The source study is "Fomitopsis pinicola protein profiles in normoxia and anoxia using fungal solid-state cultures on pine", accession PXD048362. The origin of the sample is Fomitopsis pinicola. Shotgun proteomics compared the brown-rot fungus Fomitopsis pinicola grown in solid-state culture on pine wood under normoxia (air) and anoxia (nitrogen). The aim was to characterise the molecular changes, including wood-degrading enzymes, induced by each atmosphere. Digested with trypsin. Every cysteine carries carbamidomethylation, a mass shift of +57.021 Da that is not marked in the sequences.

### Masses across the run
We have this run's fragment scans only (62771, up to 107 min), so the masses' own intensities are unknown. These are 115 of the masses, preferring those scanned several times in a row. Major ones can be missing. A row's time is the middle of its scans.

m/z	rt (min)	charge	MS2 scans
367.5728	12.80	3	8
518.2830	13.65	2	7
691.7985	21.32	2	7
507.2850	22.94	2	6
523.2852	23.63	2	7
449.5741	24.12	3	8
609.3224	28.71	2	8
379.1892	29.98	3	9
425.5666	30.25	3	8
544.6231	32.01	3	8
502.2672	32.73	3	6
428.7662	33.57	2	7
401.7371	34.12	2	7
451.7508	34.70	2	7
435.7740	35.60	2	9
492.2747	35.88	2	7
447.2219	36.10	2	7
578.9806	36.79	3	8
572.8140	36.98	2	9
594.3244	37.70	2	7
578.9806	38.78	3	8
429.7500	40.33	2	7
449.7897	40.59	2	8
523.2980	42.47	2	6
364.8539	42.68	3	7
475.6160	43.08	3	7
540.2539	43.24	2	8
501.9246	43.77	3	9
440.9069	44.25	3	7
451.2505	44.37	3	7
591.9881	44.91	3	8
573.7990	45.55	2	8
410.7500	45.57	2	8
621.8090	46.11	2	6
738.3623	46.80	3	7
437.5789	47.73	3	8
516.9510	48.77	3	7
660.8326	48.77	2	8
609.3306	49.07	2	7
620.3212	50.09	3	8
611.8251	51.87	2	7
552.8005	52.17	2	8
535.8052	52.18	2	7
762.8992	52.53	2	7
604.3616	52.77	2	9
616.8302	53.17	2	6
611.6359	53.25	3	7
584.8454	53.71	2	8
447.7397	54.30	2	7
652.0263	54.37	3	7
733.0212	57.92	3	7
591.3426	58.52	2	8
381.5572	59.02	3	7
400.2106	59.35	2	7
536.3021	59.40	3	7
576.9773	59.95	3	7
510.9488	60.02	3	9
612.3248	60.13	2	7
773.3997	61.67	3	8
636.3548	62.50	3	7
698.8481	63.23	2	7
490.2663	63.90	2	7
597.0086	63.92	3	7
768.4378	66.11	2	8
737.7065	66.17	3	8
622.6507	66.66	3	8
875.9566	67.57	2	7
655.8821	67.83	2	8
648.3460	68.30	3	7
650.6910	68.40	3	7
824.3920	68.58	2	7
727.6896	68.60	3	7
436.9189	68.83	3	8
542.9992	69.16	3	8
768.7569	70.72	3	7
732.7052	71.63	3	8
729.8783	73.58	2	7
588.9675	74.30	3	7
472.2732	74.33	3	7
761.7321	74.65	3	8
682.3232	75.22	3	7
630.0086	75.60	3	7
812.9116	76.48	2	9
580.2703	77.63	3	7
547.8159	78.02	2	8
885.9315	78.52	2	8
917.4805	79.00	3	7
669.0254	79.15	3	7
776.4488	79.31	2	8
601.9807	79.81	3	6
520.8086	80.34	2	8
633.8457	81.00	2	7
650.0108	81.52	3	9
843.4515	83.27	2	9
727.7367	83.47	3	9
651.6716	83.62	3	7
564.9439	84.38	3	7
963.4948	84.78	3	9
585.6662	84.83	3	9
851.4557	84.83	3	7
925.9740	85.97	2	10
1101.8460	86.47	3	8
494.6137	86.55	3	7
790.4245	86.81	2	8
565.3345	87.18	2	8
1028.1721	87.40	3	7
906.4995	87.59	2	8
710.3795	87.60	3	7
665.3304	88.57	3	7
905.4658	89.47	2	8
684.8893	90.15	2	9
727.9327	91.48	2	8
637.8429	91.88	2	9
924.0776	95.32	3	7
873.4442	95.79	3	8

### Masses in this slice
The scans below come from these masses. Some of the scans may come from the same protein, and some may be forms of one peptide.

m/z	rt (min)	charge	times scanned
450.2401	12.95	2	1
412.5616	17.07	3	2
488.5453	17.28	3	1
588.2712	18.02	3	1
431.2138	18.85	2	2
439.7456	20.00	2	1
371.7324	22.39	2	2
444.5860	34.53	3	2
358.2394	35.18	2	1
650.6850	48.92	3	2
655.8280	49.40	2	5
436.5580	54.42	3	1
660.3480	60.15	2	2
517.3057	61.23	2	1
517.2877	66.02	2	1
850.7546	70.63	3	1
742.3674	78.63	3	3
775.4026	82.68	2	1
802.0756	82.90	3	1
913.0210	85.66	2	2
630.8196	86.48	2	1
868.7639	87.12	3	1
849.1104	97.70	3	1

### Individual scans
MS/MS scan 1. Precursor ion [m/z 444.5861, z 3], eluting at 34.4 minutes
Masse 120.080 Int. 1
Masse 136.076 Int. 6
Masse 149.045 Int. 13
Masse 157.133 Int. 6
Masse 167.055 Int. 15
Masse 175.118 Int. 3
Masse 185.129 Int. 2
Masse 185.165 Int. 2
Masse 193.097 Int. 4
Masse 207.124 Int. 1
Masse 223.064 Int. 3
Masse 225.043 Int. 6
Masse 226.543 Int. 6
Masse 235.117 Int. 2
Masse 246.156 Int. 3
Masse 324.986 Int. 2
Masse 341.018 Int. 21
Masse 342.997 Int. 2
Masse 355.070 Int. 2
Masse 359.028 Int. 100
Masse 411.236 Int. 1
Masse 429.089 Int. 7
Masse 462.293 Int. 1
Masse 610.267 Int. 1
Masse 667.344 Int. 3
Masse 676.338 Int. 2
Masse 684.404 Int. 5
Identified fragments:
ion	m/z
y1	175.12
y2	246.16
y6	684.40
y7^2	411.24
b2	185.13
a2	157.13
First choice: ALSAAPHPLIDAR (very likely)
Source protein: Peptidase S9 prolyl oligopeptidase catalytic domain-containing protein (FOMPIDRAFT_1024913, S8DYX2, Fomitopsis schrenkii)

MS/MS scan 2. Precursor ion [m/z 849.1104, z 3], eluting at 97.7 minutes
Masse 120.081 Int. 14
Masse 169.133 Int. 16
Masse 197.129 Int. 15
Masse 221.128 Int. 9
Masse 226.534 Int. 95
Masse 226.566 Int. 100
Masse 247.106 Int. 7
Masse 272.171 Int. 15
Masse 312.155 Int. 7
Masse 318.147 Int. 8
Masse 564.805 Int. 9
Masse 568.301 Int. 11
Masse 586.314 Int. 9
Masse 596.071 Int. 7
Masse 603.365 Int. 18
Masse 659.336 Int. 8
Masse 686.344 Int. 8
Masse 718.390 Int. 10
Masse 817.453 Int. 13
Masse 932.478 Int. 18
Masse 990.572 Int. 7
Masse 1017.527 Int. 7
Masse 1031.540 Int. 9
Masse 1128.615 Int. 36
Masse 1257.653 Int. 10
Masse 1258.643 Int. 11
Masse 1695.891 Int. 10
Identified fragments:
ion	m/z
y2	272.17
y5	603.37
y6	718.39
y7	817.45
y8	932.48
y9	1031.54
y10	1128.62
y10^2	564.81
y11	1257.65
y15	1695.89
b2-H2O	247.11
PVD internal	312.16
F immonium	120.08
First choice: YTVSAGTAVPVLEEPVDVDFALPR (very likely)
Source protein: Peptidase S9 prolyl oligopeptidase catalytic domain-containing protein (FOMPIDRAFT_1024913, S8DYX2, Fomitopsis schrenkii)

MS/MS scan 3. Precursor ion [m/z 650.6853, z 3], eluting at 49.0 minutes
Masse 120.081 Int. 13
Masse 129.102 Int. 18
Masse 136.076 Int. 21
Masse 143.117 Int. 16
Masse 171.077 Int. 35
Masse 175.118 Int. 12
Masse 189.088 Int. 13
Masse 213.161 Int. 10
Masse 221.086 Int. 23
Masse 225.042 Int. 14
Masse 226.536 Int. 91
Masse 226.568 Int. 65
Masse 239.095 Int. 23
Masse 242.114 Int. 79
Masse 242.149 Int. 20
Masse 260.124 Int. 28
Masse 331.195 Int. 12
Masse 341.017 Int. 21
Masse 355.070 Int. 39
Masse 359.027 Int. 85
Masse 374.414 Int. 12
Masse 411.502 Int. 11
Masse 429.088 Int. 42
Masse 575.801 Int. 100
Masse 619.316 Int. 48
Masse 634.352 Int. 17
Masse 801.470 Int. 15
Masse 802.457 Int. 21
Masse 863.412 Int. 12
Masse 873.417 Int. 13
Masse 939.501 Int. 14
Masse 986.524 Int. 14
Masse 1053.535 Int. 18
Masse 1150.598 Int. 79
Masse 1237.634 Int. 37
Identified fragments:
ion	m/z
y1	175.12
y6	634.35
y9	939.50
y11	1053.54
y12	1150.60
y12^2	575.80
y13	1237.63
y13^2	619.32
b2	189.09
b3	260.12
b2-H2O	171.08
b3-H2O	242.11
GAI internal	242.15
First choice: STAVGAILSPGGPAHSTLASR (very likely)
Source protein: Uncharacterized protein (FOMPIDRAFT_141689, S8FA39, Fomitopsis schrenkii)

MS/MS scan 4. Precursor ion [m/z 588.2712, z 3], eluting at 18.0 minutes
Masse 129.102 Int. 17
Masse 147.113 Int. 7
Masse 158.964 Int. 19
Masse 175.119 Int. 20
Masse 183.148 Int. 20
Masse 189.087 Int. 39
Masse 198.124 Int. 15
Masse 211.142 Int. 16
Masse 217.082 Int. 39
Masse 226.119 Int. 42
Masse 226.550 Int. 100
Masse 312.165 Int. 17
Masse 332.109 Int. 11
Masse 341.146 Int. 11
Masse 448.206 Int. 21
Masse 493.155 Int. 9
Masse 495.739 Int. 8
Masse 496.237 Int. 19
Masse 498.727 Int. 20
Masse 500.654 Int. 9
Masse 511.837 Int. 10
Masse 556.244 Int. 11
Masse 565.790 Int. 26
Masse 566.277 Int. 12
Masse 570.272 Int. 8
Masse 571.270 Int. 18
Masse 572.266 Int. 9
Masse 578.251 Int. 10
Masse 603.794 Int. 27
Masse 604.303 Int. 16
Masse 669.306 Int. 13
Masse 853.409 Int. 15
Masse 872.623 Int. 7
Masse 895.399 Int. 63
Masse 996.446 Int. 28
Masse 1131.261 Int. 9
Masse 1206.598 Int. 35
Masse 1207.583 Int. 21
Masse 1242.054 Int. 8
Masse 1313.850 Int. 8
Identified fragments:
ion	m/z
y1	175.12
y5	669.31
y7	895.40
y7^2	448.21
y8	996.45
y8^2	498.73
y10^2	603.79
b2	217.08
b3	332.11
a2	189.09
DPQ internal	341.15
First choice: SEDPQPITPENENHR (near certain)
Source protein: Peptidase S9 prolyl oligopeptidase catalytic domain-containing protein (FOMPIDRAFT_1024913, S8DYX2, Fomitopsis schrenkii)

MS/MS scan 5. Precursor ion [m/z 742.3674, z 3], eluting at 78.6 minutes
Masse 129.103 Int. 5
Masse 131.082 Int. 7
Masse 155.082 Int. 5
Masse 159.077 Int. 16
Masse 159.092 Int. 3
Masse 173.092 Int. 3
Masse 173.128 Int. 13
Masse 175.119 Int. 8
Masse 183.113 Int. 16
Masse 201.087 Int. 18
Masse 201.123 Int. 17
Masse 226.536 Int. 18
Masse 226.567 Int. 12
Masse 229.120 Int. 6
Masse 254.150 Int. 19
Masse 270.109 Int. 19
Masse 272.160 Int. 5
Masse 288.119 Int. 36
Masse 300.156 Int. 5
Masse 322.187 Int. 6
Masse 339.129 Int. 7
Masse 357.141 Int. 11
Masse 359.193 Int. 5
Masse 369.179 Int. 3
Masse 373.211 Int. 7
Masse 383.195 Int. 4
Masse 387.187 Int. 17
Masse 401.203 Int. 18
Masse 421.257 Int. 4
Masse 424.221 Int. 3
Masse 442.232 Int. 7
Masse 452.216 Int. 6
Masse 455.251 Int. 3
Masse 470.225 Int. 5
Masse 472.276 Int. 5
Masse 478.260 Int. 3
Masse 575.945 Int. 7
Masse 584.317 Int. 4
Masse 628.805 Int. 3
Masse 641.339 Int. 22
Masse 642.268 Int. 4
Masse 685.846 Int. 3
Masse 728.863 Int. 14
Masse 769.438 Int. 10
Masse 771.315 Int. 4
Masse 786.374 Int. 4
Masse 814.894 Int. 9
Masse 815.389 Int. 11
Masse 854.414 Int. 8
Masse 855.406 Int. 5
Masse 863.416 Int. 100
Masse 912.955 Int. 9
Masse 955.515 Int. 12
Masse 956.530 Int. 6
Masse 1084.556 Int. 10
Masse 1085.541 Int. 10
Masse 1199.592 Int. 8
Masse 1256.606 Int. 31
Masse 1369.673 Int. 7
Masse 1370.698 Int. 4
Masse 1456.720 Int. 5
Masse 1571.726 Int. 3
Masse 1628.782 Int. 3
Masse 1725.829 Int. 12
Identified fragments:
ion	m/z
y1	175.12
y2	322.19
y3	421.26
y4	584.32
y5	641.34
y6	769.44
y7	955.52
y7^2	478.26
y8	1084.56
y9	1199.59
y10	1256.61
y10^2	628.81
y11	1369.67
y12	1456.72
y12^2	728.86
y13^2	786.37
y14	1628.78
y14^2	814.89
y15	1725.83
y15^2	863.42
y16^2	912.96
b2	201.12
b3	272.16
b4	401.20
y15-H2O^2	854.41
b2-H2O	183.11
b3-H2O	254.15
b4-H2O	383.20
a2	173.13
a4	373.21
SA-CO internal	131.08
PG internal	155.08
SA internal	159.08
AE-CO internal	173.09
AE internal	201.09
EV internal	229.12
PGD internal	270.11
SAE internal	288.12
AEV internal	300.16
PGDS internal	357.14
VPGD internal	369.18
SAEV internal	387.19
PGDSL internal	470.23
W immonium	159.09
y14^2 M+1	815.39
First choice: ISAEVPGDSLGDEWKGYVFR (likely)

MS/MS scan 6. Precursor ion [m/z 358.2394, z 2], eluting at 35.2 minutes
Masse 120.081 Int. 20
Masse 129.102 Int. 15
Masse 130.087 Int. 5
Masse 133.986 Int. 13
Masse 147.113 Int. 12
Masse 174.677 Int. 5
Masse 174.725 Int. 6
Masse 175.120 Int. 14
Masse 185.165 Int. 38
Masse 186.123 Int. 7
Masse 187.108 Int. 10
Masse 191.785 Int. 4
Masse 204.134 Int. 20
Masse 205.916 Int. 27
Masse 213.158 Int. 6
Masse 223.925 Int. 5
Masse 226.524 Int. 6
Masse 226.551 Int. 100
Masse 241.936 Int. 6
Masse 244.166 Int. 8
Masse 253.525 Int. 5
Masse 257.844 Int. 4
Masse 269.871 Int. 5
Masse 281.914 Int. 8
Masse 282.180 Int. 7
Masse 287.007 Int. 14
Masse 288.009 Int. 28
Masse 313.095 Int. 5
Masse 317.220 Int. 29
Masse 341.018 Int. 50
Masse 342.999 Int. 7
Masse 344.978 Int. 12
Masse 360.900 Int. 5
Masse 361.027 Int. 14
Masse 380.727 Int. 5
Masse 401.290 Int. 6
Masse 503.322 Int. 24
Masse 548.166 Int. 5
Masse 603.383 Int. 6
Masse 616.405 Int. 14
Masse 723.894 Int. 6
Identified fragments:
ion	m/z
y1	147.11
y2	204.13
y3	317.22
y5	503.32
y6	616.41
b2	213.16
y1-H2O	129.10
y1-NH3	130.09
y2-H2O	186.12
y2-NH3	187.11
b3-H2O	282.18
a2	185.17
First choice: VLSVLGK (near certain)
Source protein: Uncharacterized protein (FOMPIDRAFT_141689, S8FA39, Fomitopsis schrenkii)

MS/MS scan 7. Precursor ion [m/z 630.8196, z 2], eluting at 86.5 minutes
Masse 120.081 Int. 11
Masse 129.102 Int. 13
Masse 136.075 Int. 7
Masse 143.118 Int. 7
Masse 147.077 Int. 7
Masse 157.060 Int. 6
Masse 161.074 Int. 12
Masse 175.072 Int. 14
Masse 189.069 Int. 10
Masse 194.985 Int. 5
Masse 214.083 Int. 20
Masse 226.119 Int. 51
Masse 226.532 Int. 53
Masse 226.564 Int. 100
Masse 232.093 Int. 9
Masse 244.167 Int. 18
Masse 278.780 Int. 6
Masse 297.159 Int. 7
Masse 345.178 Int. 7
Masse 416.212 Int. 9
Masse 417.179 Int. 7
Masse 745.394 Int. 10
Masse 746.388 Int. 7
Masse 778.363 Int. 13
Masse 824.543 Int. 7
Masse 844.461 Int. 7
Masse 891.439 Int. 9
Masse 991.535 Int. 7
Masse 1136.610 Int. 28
Identified fragments:
ion	m/z
y2	244.17
y7	745.39
y8	844.46
b2	189.07
b4	417.18
y1-H2O	129.10
a2	161.07
First choice: GMLDVVAEMAPK (very likely)
Source protein: Uncharacterized protein (FOMPIDRAFT_141689, S8FA39, Fomitopsis schrenkii)
Looks chimeric with: SSGLAPQIPEDLWHLVK, charge 3, m/z 630.68; its peaks: b2 175.07, b3 232.09, b4 345.18, b5 416.21, y9 1136.61

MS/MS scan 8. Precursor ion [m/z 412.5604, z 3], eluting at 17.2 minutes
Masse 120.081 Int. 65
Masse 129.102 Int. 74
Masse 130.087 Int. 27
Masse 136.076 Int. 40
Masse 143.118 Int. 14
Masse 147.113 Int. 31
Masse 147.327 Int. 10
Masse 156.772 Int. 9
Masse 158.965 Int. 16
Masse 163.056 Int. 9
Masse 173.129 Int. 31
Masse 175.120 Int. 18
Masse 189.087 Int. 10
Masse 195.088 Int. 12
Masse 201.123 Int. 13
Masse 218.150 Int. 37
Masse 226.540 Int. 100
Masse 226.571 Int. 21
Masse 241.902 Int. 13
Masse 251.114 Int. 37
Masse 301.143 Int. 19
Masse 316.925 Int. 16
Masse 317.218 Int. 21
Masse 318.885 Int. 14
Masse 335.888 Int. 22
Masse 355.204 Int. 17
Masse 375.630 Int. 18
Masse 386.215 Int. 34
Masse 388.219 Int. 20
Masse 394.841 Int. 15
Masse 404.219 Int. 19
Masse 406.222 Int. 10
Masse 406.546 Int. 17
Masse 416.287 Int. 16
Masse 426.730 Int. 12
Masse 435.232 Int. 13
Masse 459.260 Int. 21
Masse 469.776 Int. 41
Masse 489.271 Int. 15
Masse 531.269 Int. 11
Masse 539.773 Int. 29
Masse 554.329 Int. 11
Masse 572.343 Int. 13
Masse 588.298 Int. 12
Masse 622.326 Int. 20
Identified fragments: no ion series assigned
First choice: no reliable match

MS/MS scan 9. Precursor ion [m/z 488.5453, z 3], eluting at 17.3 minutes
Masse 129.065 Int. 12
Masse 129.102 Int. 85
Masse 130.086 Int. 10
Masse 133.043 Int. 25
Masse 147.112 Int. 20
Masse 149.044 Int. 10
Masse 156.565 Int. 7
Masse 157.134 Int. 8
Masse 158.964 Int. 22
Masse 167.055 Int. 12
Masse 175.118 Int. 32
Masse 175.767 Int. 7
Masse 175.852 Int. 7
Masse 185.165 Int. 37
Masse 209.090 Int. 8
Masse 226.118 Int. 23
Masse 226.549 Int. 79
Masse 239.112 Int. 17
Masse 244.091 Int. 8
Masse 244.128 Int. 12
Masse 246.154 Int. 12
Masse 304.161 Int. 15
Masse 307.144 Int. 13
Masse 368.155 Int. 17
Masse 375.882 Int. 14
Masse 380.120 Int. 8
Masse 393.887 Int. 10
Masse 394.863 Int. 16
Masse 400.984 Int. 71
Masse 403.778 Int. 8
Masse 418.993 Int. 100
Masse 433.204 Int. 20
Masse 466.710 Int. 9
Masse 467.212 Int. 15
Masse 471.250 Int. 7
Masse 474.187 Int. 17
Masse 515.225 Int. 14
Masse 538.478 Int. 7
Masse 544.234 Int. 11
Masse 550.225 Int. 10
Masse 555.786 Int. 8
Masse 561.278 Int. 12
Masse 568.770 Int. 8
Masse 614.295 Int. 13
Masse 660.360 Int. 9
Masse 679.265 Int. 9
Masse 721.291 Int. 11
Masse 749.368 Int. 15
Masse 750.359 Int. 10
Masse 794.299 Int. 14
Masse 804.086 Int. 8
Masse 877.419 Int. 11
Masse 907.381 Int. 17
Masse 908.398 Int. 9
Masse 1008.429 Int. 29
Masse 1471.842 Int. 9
Identified fragments:
ion	m/z
y1	175.12
y2	304.16
y3	433.20
y5	721.29
b2	239.11
b3	368.16
b4	515.23
b5	614.30
y4-NH3	544.23
C(cam) immonium	133.04
First choice: THEFVECQEER (very likely)
Source protein: Uncharacterized protein (FOMPIDRAFT_141689, S8FA39, Fomitopsis schrenkii)
Looks chimeric with: VIDKTLDENECK, charge 3, m/z 488.57; its peaks: y1 147.11, y2 307.14, y4 550.23, y5 679.27, y6 794.30, y7 907.38, y8 1008.43

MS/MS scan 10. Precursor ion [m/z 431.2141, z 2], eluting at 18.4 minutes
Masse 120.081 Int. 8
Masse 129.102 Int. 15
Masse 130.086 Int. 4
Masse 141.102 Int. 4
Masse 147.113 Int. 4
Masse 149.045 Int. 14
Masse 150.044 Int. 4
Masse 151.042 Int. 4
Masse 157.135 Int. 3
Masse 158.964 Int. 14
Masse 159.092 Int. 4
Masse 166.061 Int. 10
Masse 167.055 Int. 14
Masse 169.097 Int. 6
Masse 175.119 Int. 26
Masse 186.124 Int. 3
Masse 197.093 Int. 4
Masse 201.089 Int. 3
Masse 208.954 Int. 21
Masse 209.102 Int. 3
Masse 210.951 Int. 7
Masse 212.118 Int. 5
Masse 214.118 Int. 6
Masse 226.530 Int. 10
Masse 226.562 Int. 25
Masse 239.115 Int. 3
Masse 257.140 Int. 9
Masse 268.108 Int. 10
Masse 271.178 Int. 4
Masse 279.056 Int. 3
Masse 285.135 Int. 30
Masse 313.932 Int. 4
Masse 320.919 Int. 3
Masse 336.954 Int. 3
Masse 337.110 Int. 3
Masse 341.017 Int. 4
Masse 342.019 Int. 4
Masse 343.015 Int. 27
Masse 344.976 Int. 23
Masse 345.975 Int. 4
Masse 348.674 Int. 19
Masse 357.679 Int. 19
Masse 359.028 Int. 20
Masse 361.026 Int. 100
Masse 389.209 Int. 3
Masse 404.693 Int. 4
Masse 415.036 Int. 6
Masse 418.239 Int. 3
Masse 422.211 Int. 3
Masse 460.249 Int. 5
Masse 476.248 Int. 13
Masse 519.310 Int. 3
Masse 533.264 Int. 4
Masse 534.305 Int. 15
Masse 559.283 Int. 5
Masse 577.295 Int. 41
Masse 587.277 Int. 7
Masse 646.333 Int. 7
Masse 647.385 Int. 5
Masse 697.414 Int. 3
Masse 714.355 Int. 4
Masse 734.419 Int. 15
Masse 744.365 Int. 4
Identified fragments: no ion series assigned
First choice: no peptide assigned

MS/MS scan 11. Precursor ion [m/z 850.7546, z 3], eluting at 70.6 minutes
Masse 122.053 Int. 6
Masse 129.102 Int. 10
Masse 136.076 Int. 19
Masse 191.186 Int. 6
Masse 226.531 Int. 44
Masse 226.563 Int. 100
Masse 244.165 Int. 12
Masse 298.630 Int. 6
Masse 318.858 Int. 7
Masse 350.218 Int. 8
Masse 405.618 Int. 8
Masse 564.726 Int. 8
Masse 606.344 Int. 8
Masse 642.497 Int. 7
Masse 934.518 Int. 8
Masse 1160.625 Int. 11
Identified fragments:
ion	m/z
y5	606.34
y8	934.52
y10	1160.63
b3	350.22
First choice: VHLIPASDTPDEDPETLNANVFR (toss-up)
Source protein: Multidrug resistance-associated ABC transporter (FOMPIDRAFT_99465, S8FL88, Fomitopsis schrenkii), if the peptide is right

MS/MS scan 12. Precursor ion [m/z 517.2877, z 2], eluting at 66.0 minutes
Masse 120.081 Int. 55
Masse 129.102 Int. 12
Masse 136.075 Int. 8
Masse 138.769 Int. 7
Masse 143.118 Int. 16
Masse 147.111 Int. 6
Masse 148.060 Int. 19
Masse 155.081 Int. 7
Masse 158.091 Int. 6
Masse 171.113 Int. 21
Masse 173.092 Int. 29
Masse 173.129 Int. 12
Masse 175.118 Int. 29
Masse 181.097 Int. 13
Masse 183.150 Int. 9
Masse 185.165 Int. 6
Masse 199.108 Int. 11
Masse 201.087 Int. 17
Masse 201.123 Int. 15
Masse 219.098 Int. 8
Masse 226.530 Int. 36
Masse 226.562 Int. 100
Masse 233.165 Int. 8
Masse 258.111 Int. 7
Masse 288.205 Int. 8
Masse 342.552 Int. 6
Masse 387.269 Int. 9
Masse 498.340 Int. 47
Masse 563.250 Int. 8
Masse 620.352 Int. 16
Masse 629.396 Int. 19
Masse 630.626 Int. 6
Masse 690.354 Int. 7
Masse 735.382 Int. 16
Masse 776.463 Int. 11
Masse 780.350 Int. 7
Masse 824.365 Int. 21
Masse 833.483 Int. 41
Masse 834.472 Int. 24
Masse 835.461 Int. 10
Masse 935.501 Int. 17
Identified fragments:
ion	m/z
y1	175.12
y2	288.21
y3	387.27
y5	629.40
y6	776.46
y7	833.48
b2	201.09
b3	258.11
y1-NH3	158.09
a2	173.09
F immonium	120.08
First choice: AEGFLEVIR (near certain)
Source protein: Carboxypeptidase S (DAEQUDRAFT_676183, A0A165MKI5, Daedalea quercina)

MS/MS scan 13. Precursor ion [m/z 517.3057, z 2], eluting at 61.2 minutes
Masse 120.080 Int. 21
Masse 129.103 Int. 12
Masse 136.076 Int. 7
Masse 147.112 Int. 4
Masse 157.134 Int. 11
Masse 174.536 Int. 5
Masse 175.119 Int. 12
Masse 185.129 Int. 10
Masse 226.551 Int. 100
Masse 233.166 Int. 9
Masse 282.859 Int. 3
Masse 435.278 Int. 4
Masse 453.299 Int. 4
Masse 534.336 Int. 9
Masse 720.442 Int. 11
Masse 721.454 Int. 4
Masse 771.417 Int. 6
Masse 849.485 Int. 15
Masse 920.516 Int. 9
Identified fragments:
ion	m/z
y1	175.12
y3	435.28
y4	534.34
y6	720.44
y7	849.49
y8	920.52
b2	185.13
a2	157.13
F immonium	120.08
First choice: LAESVVFLR (near certain)
Source protein: Arrestin C-terminal-like domain-containing protein (DAEQUDRAFT_664375, A0A165SNN2, Daedalea quercina)

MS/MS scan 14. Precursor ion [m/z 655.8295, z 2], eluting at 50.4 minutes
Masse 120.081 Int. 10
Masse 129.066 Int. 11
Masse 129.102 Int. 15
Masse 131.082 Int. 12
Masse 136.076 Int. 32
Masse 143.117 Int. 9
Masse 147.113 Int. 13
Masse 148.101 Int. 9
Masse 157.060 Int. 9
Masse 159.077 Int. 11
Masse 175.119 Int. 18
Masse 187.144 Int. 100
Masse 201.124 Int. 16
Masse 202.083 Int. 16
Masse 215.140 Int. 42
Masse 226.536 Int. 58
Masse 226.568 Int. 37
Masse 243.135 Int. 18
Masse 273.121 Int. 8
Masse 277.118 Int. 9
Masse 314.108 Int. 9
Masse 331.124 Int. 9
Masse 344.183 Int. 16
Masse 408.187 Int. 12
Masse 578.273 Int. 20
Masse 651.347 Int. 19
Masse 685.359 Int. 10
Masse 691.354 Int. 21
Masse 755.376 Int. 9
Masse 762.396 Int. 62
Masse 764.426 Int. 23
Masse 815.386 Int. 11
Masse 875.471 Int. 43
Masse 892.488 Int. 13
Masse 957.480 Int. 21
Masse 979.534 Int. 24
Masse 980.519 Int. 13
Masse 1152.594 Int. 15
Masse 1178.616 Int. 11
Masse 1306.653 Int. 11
Identified fragments:
ion	m/z
y1	175.12
y5	578.27
y6	691.35
y7	762.40
y8	875.47
y11	1152.59
b2	159.08
b4	273.12
a2	131.08
Y immonium	136.08
First choice: SAGGYIALATACR (near certain)
Source protein: Peptidase S9 prolyl oligopeptidase catalytic domain-containing protein (FOMPIDRAFT_1024913, S8DYX2, Fomitopsis schrenkii)

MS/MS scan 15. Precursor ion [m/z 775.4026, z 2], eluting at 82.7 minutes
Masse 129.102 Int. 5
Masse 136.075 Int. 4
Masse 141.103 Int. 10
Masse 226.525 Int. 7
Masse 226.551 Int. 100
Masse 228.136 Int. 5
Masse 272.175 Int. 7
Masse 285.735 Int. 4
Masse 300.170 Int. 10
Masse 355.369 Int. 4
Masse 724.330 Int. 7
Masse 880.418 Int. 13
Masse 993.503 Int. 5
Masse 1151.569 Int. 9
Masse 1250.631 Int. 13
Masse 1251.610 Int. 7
Identified fragments:
ion	m/z
y6	724.33
y8	880.42
y9	993.50
y11	1151.57
y12	1250.63
b2	300.17
a2	272.18
First choice: LWVGTLGVGTDEFR (very likely)
Source protein: Uncharacterized protein (FOMPIDRAFT_141689, S8FA39, Fomitopsis schrenkii)

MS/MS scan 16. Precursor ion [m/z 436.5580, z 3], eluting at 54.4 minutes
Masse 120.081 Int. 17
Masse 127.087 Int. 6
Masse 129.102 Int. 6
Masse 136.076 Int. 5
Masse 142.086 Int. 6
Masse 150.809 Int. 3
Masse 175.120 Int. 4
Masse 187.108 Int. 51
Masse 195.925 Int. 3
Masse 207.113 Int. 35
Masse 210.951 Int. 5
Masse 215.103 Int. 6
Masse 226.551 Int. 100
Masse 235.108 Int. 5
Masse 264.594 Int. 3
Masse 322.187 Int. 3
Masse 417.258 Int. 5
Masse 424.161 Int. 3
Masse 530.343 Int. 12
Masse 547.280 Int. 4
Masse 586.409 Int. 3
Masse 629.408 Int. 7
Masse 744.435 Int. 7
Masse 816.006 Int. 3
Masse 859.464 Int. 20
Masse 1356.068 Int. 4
Identified fragments:
ion	m/z
y1	175.12
y3	417.26
y4	530.34
y5	629.41
y6	744.44
y7	859.46
y9^2	547.28
b2	215.10
a2	187.11
SF-CO internal	207.11
SF internal	235.11
F immonium	120.08
First choice: DVSFDDVLNKR (near certain)
Source protein: protein kinase C (DAEQUDRAFT_748661, A0A165TRJ8, Daedalea quercina)

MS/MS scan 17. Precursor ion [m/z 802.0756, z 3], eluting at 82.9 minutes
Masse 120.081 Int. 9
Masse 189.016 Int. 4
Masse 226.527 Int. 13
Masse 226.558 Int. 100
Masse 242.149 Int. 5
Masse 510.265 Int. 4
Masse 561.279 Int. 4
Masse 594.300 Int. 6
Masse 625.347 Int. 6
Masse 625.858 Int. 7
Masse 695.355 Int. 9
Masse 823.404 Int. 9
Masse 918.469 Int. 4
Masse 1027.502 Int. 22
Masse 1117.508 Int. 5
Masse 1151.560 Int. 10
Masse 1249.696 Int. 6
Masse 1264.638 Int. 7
Identified fragments:
ion	m/z
y5	594.30
y6	695.36
y7	823.40
y9	1027.50
b11	1151.56
b12	1264.64
LGA internal	242.15
F immonium	120.08
First choice: EQMLHGVLGADLIGFQTANYAR (very likely)
Source protein: Uncharacterized protein (FOMPIDRAFT_141689, S8FA39, Fomitopsis schrenkii)

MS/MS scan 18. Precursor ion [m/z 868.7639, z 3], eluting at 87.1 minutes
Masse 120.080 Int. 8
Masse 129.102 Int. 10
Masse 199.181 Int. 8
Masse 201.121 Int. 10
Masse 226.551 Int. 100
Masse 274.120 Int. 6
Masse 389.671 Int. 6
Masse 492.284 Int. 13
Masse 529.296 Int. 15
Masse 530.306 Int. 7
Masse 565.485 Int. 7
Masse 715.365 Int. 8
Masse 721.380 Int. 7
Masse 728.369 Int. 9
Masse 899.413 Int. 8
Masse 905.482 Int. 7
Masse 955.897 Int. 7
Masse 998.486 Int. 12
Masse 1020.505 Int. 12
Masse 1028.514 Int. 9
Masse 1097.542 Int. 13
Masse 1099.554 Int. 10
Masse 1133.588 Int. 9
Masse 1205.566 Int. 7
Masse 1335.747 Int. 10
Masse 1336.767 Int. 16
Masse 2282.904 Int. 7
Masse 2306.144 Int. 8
Identified fragments:
ion	m/z
y4	492.28
y8	905.48
y9	1020.51
y10	1133.59
b9	899.41
b10	998.49
b11	1097.54
y1-H2O	129.10
F immonium	120.08
First choice: AESADKPEAVVLCTLDADLNPTFK (very likely)
Source protein: Peptidase S9 prolyl oligopeptidase catalytic domain-containing protein (FOMPIDRAFT_1024913, S8DYX2, Fomitopsis schrenkii)

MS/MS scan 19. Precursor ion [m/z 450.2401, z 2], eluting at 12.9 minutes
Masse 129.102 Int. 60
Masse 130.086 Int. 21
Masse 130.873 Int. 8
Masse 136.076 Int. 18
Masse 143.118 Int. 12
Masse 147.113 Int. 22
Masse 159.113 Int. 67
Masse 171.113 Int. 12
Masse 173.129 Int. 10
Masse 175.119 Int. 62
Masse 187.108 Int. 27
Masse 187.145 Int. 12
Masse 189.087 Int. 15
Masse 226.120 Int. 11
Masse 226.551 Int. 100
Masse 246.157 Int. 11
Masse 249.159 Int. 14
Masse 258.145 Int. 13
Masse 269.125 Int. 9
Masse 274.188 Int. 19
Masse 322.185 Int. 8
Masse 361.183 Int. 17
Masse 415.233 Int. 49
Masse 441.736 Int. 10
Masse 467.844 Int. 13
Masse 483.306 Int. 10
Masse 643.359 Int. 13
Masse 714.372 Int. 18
Identified fragments: no ion series assigned
First choice: unassigned

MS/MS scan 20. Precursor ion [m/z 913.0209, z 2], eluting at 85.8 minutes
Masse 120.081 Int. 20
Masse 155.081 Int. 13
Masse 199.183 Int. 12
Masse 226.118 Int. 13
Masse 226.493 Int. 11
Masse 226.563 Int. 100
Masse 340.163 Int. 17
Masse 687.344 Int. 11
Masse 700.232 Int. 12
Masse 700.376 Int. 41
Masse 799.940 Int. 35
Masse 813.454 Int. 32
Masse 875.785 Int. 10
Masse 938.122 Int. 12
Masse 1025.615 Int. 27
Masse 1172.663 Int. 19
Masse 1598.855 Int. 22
Identified fragments:
ion	m/z
y6	700.38
y7	813.45
y9	1025.62
y10	1172.66
y15	1598.86
y15^2	799.94
a2	199.18
PG internal	155.08
PGA internal	226.12
PGAN internal	340.16
F immonium	120.08
First choice: IIPGANSFLVLPNNISR (very likely)
Source protein: Uncharacterized protein (FOMPIDRAFT_141689, S8FA39, Fomitopsis schrenkii)

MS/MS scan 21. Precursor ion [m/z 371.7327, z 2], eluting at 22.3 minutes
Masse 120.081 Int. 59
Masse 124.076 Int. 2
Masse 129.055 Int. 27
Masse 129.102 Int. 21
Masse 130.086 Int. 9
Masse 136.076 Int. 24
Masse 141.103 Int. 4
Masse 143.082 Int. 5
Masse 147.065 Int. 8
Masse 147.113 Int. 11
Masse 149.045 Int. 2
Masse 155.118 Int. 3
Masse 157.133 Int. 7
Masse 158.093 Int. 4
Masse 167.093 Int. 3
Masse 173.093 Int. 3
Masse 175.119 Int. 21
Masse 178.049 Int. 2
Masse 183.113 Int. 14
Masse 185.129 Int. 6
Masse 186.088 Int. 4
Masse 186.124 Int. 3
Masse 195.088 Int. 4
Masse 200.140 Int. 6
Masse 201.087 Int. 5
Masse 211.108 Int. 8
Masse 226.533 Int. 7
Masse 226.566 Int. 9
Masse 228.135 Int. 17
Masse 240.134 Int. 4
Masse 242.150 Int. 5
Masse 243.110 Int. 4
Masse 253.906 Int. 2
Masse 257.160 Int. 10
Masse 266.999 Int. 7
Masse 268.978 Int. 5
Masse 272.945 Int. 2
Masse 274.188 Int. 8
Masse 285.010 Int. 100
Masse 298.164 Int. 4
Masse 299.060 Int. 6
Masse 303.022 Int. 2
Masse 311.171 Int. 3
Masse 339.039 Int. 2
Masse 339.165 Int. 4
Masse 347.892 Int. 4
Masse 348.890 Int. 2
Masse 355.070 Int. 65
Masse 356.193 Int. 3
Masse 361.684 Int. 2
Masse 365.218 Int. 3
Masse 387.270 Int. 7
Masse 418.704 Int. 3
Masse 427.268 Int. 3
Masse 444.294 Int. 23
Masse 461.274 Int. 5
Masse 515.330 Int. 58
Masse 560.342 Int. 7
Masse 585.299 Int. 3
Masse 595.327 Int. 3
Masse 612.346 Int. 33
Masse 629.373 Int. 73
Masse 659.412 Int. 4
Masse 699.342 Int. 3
Identified fragments:
ion	m/z
y1	175.12
y2	274.19
y3	387.27
y4	444.29
y5	515.33
b2	228.14
b4	356.19
y1-NH3	158.09
y2-NH3	257.16
y4-NH3	427.27
b2-NH3	211.11
b4-NH3	339.17
a2	200.14
AGL internal	242.15
First choice: VQAGLVR (near certain)
Source protein: K Homology domain-containing protein (DAEQUDRAFT_707779, A0A165RPD2, Daedalea quercina)

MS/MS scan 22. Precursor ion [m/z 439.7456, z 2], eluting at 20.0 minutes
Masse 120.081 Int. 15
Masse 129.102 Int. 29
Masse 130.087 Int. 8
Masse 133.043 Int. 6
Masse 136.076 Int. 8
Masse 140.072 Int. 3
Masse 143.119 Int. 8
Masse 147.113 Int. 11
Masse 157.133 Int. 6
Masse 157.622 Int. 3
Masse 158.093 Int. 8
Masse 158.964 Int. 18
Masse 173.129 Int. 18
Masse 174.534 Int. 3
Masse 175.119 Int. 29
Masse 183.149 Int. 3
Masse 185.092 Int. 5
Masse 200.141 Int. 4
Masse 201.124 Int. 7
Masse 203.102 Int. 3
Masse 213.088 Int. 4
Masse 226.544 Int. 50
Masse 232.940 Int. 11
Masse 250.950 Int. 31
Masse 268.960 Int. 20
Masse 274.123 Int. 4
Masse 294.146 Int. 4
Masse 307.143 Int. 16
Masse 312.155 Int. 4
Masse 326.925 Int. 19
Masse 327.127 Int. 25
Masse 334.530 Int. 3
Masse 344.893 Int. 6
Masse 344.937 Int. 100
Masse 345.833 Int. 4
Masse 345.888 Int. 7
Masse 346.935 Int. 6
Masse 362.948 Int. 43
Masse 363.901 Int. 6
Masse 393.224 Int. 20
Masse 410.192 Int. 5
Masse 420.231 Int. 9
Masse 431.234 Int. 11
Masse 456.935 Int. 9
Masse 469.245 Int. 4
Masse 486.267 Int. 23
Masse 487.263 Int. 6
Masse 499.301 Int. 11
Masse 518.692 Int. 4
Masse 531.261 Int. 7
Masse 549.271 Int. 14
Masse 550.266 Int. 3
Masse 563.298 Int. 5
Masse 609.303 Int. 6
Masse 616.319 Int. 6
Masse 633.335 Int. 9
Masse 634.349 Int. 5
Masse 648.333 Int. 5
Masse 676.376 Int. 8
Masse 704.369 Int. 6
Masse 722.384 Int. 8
Identified fragments:
ion	m/z
y1	175.12
y3	393.22
y5	609.30
y6	722.38
b4	486.27
b5	633.34
b6	704.37
y1-NH3	158.09
b4-NH3	469.25
a6	676.38
precursor-NH3^2	431.23
F immonium	120.08
First choice: RITDFAR (very likely)
Source protein: Uncharacterized protein (FOMPIDRAFT_1084330, S8G5L3, Fomitopsis schrenkii)

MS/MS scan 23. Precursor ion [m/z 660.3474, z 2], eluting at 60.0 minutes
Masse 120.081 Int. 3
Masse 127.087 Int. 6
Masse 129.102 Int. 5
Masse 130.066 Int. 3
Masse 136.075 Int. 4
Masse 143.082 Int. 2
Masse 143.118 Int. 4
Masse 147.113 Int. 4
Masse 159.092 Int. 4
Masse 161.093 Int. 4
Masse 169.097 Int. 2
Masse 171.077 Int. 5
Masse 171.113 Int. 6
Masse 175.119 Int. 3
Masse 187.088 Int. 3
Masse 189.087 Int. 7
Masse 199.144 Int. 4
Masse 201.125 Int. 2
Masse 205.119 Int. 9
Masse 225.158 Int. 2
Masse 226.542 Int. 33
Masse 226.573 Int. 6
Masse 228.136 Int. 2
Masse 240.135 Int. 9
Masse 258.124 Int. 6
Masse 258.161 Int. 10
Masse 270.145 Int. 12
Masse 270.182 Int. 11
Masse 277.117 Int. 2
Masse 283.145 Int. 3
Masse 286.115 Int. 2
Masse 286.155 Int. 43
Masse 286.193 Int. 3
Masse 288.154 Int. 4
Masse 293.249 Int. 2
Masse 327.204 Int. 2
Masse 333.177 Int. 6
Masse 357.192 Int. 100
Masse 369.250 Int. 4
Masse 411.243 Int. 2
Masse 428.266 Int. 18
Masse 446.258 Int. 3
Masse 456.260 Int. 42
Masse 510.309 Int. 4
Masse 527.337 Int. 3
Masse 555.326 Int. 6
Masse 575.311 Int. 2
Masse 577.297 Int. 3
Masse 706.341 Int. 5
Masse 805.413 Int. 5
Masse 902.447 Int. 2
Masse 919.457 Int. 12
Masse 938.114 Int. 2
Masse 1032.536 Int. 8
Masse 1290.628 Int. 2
Identified fragments:
ion	m/z
y1	147.11
y4	446.26
y5	577.30
y6	706.34
y7	805.41
y8	919.46
y9	1032.54
b2	189.09
b3	288.15
y1-H2O	129.10
b2-H2O	171.08
b3-H2O	270.15
a2	161.09
First choice: STVLNVEMVGE[+14.0157]K (toss-up); or STVLNVE[+14.0157]MVGEK (long shot)
Localization is not certain.
Source protein: K Homology domain-containing protein (DAEQUDRAFT_707779, A0A165RPD2, Daedalea quercina), if the peptide is right

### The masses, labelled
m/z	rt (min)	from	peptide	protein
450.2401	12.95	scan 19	not assigned	-
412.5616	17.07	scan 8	not assigned	-
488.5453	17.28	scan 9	THEFVECQEER	Uncharacterized protein (S8FA39)
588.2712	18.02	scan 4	SEDPQPITPENENHR	Peptidase S9 prolyl oligopeptidase catalytic domain-containing protein (S8DYX2)
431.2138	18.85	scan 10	not assigned	-
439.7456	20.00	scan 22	RITDFAR	Uncharacterized protein (S8G5L3)
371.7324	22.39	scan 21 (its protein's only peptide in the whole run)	VQAGLVR	K Homology domain-containing protein (A0A165RPD2) (rests on one peptide)
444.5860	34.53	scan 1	ALSAAPHPLIDAR	Peptidase S9 prolyl oligopeptidase catalytic domain-containing protein (S8DYX2)
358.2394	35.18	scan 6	VLSVLGK	Uncharacterized protein (S8FA39)
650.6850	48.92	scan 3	STAVGAILSPGGPAHSTLASR	Uncharacterized protein (S8FA39)
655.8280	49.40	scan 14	SAGGYIALATACR	Peptidase S9 prolyl oligopeptidase catalytic domain-containing protein (S8DYX2)
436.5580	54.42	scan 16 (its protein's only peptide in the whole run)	DVSFDDVLNKR	protein kinase C (A0A165TRJ8) (rests on one peptide)
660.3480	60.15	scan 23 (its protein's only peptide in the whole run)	STVLNVEMVGE[+14.0157]K (only a guess)	K Homology domain-containing protein (A0A165RPD2), if the peptide is right (rests on one peptide)
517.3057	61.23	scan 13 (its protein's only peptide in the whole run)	LAESVVFLR	Arrestin C-terminal-like domain-containing protein (A0A165SNN2) (rests on one peptide)
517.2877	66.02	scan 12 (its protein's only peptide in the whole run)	AEGFLEVIR	Carboxypeptidase S (A0A165MKI5) (rests on one peptide)
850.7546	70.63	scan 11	VHLIPASDTPDEDPETLNANVFR (uncertain)	Multidrug resistance-associated ABC transporter (S8FL88), if the peptide is right
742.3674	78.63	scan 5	ISAEVPGDSLGDEWKGYVFR (uncertain)	-
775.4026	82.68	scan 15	LWVGTLGVGTDEFR	Uncharacterized protein (S8FA39)
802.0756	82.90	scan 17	EQMLHGVLGADLIGFQTANYAR	Uncharacterized protein (S8FA39)
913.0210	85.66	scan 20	IIPGANSFLVLPNNISR	Uncharacterized protein (S8FA39)
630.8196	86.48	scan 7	GMLDVVAEMAPK	Uncharacterized protein (S8FA39)
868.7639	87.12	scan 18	AESADKPEAVVLCTLDADLNPTFK	Peptidase S9 prolyl oligopeptidase catalytic domain-containing protein (S8DYX2)
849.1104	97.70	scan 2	YTVSAGTAVPVLEEPVDVDFALPR	Peptidase S9 prolyl oligopeptidase catalytic domain-containing protein (S8DYX2)

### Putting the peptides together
- Scans 1, 2, 4, 14 and 18: 5 peptides of Peptidase S9 prolyl oligopeptidase catalytic domain-containing protein (FOMPIDRAFT_1024913, S8DYX2, Fomitopsis schrenkii). These scans cover residues 105-119, 256-279, 344-367, 489-501 and 509-521 of its 669 residues.
- Scans 3, 6, 7, 9, 15, 17 and 20: 7 peptides of Uncharacterized protein (FOMPIDRAFT_141689, S8FA39, Fomitopsis schrenkii). These scans cover residues 183-196, 326-347, 520-530, 691-702, 804-841 and 901-907 of its 912 residues.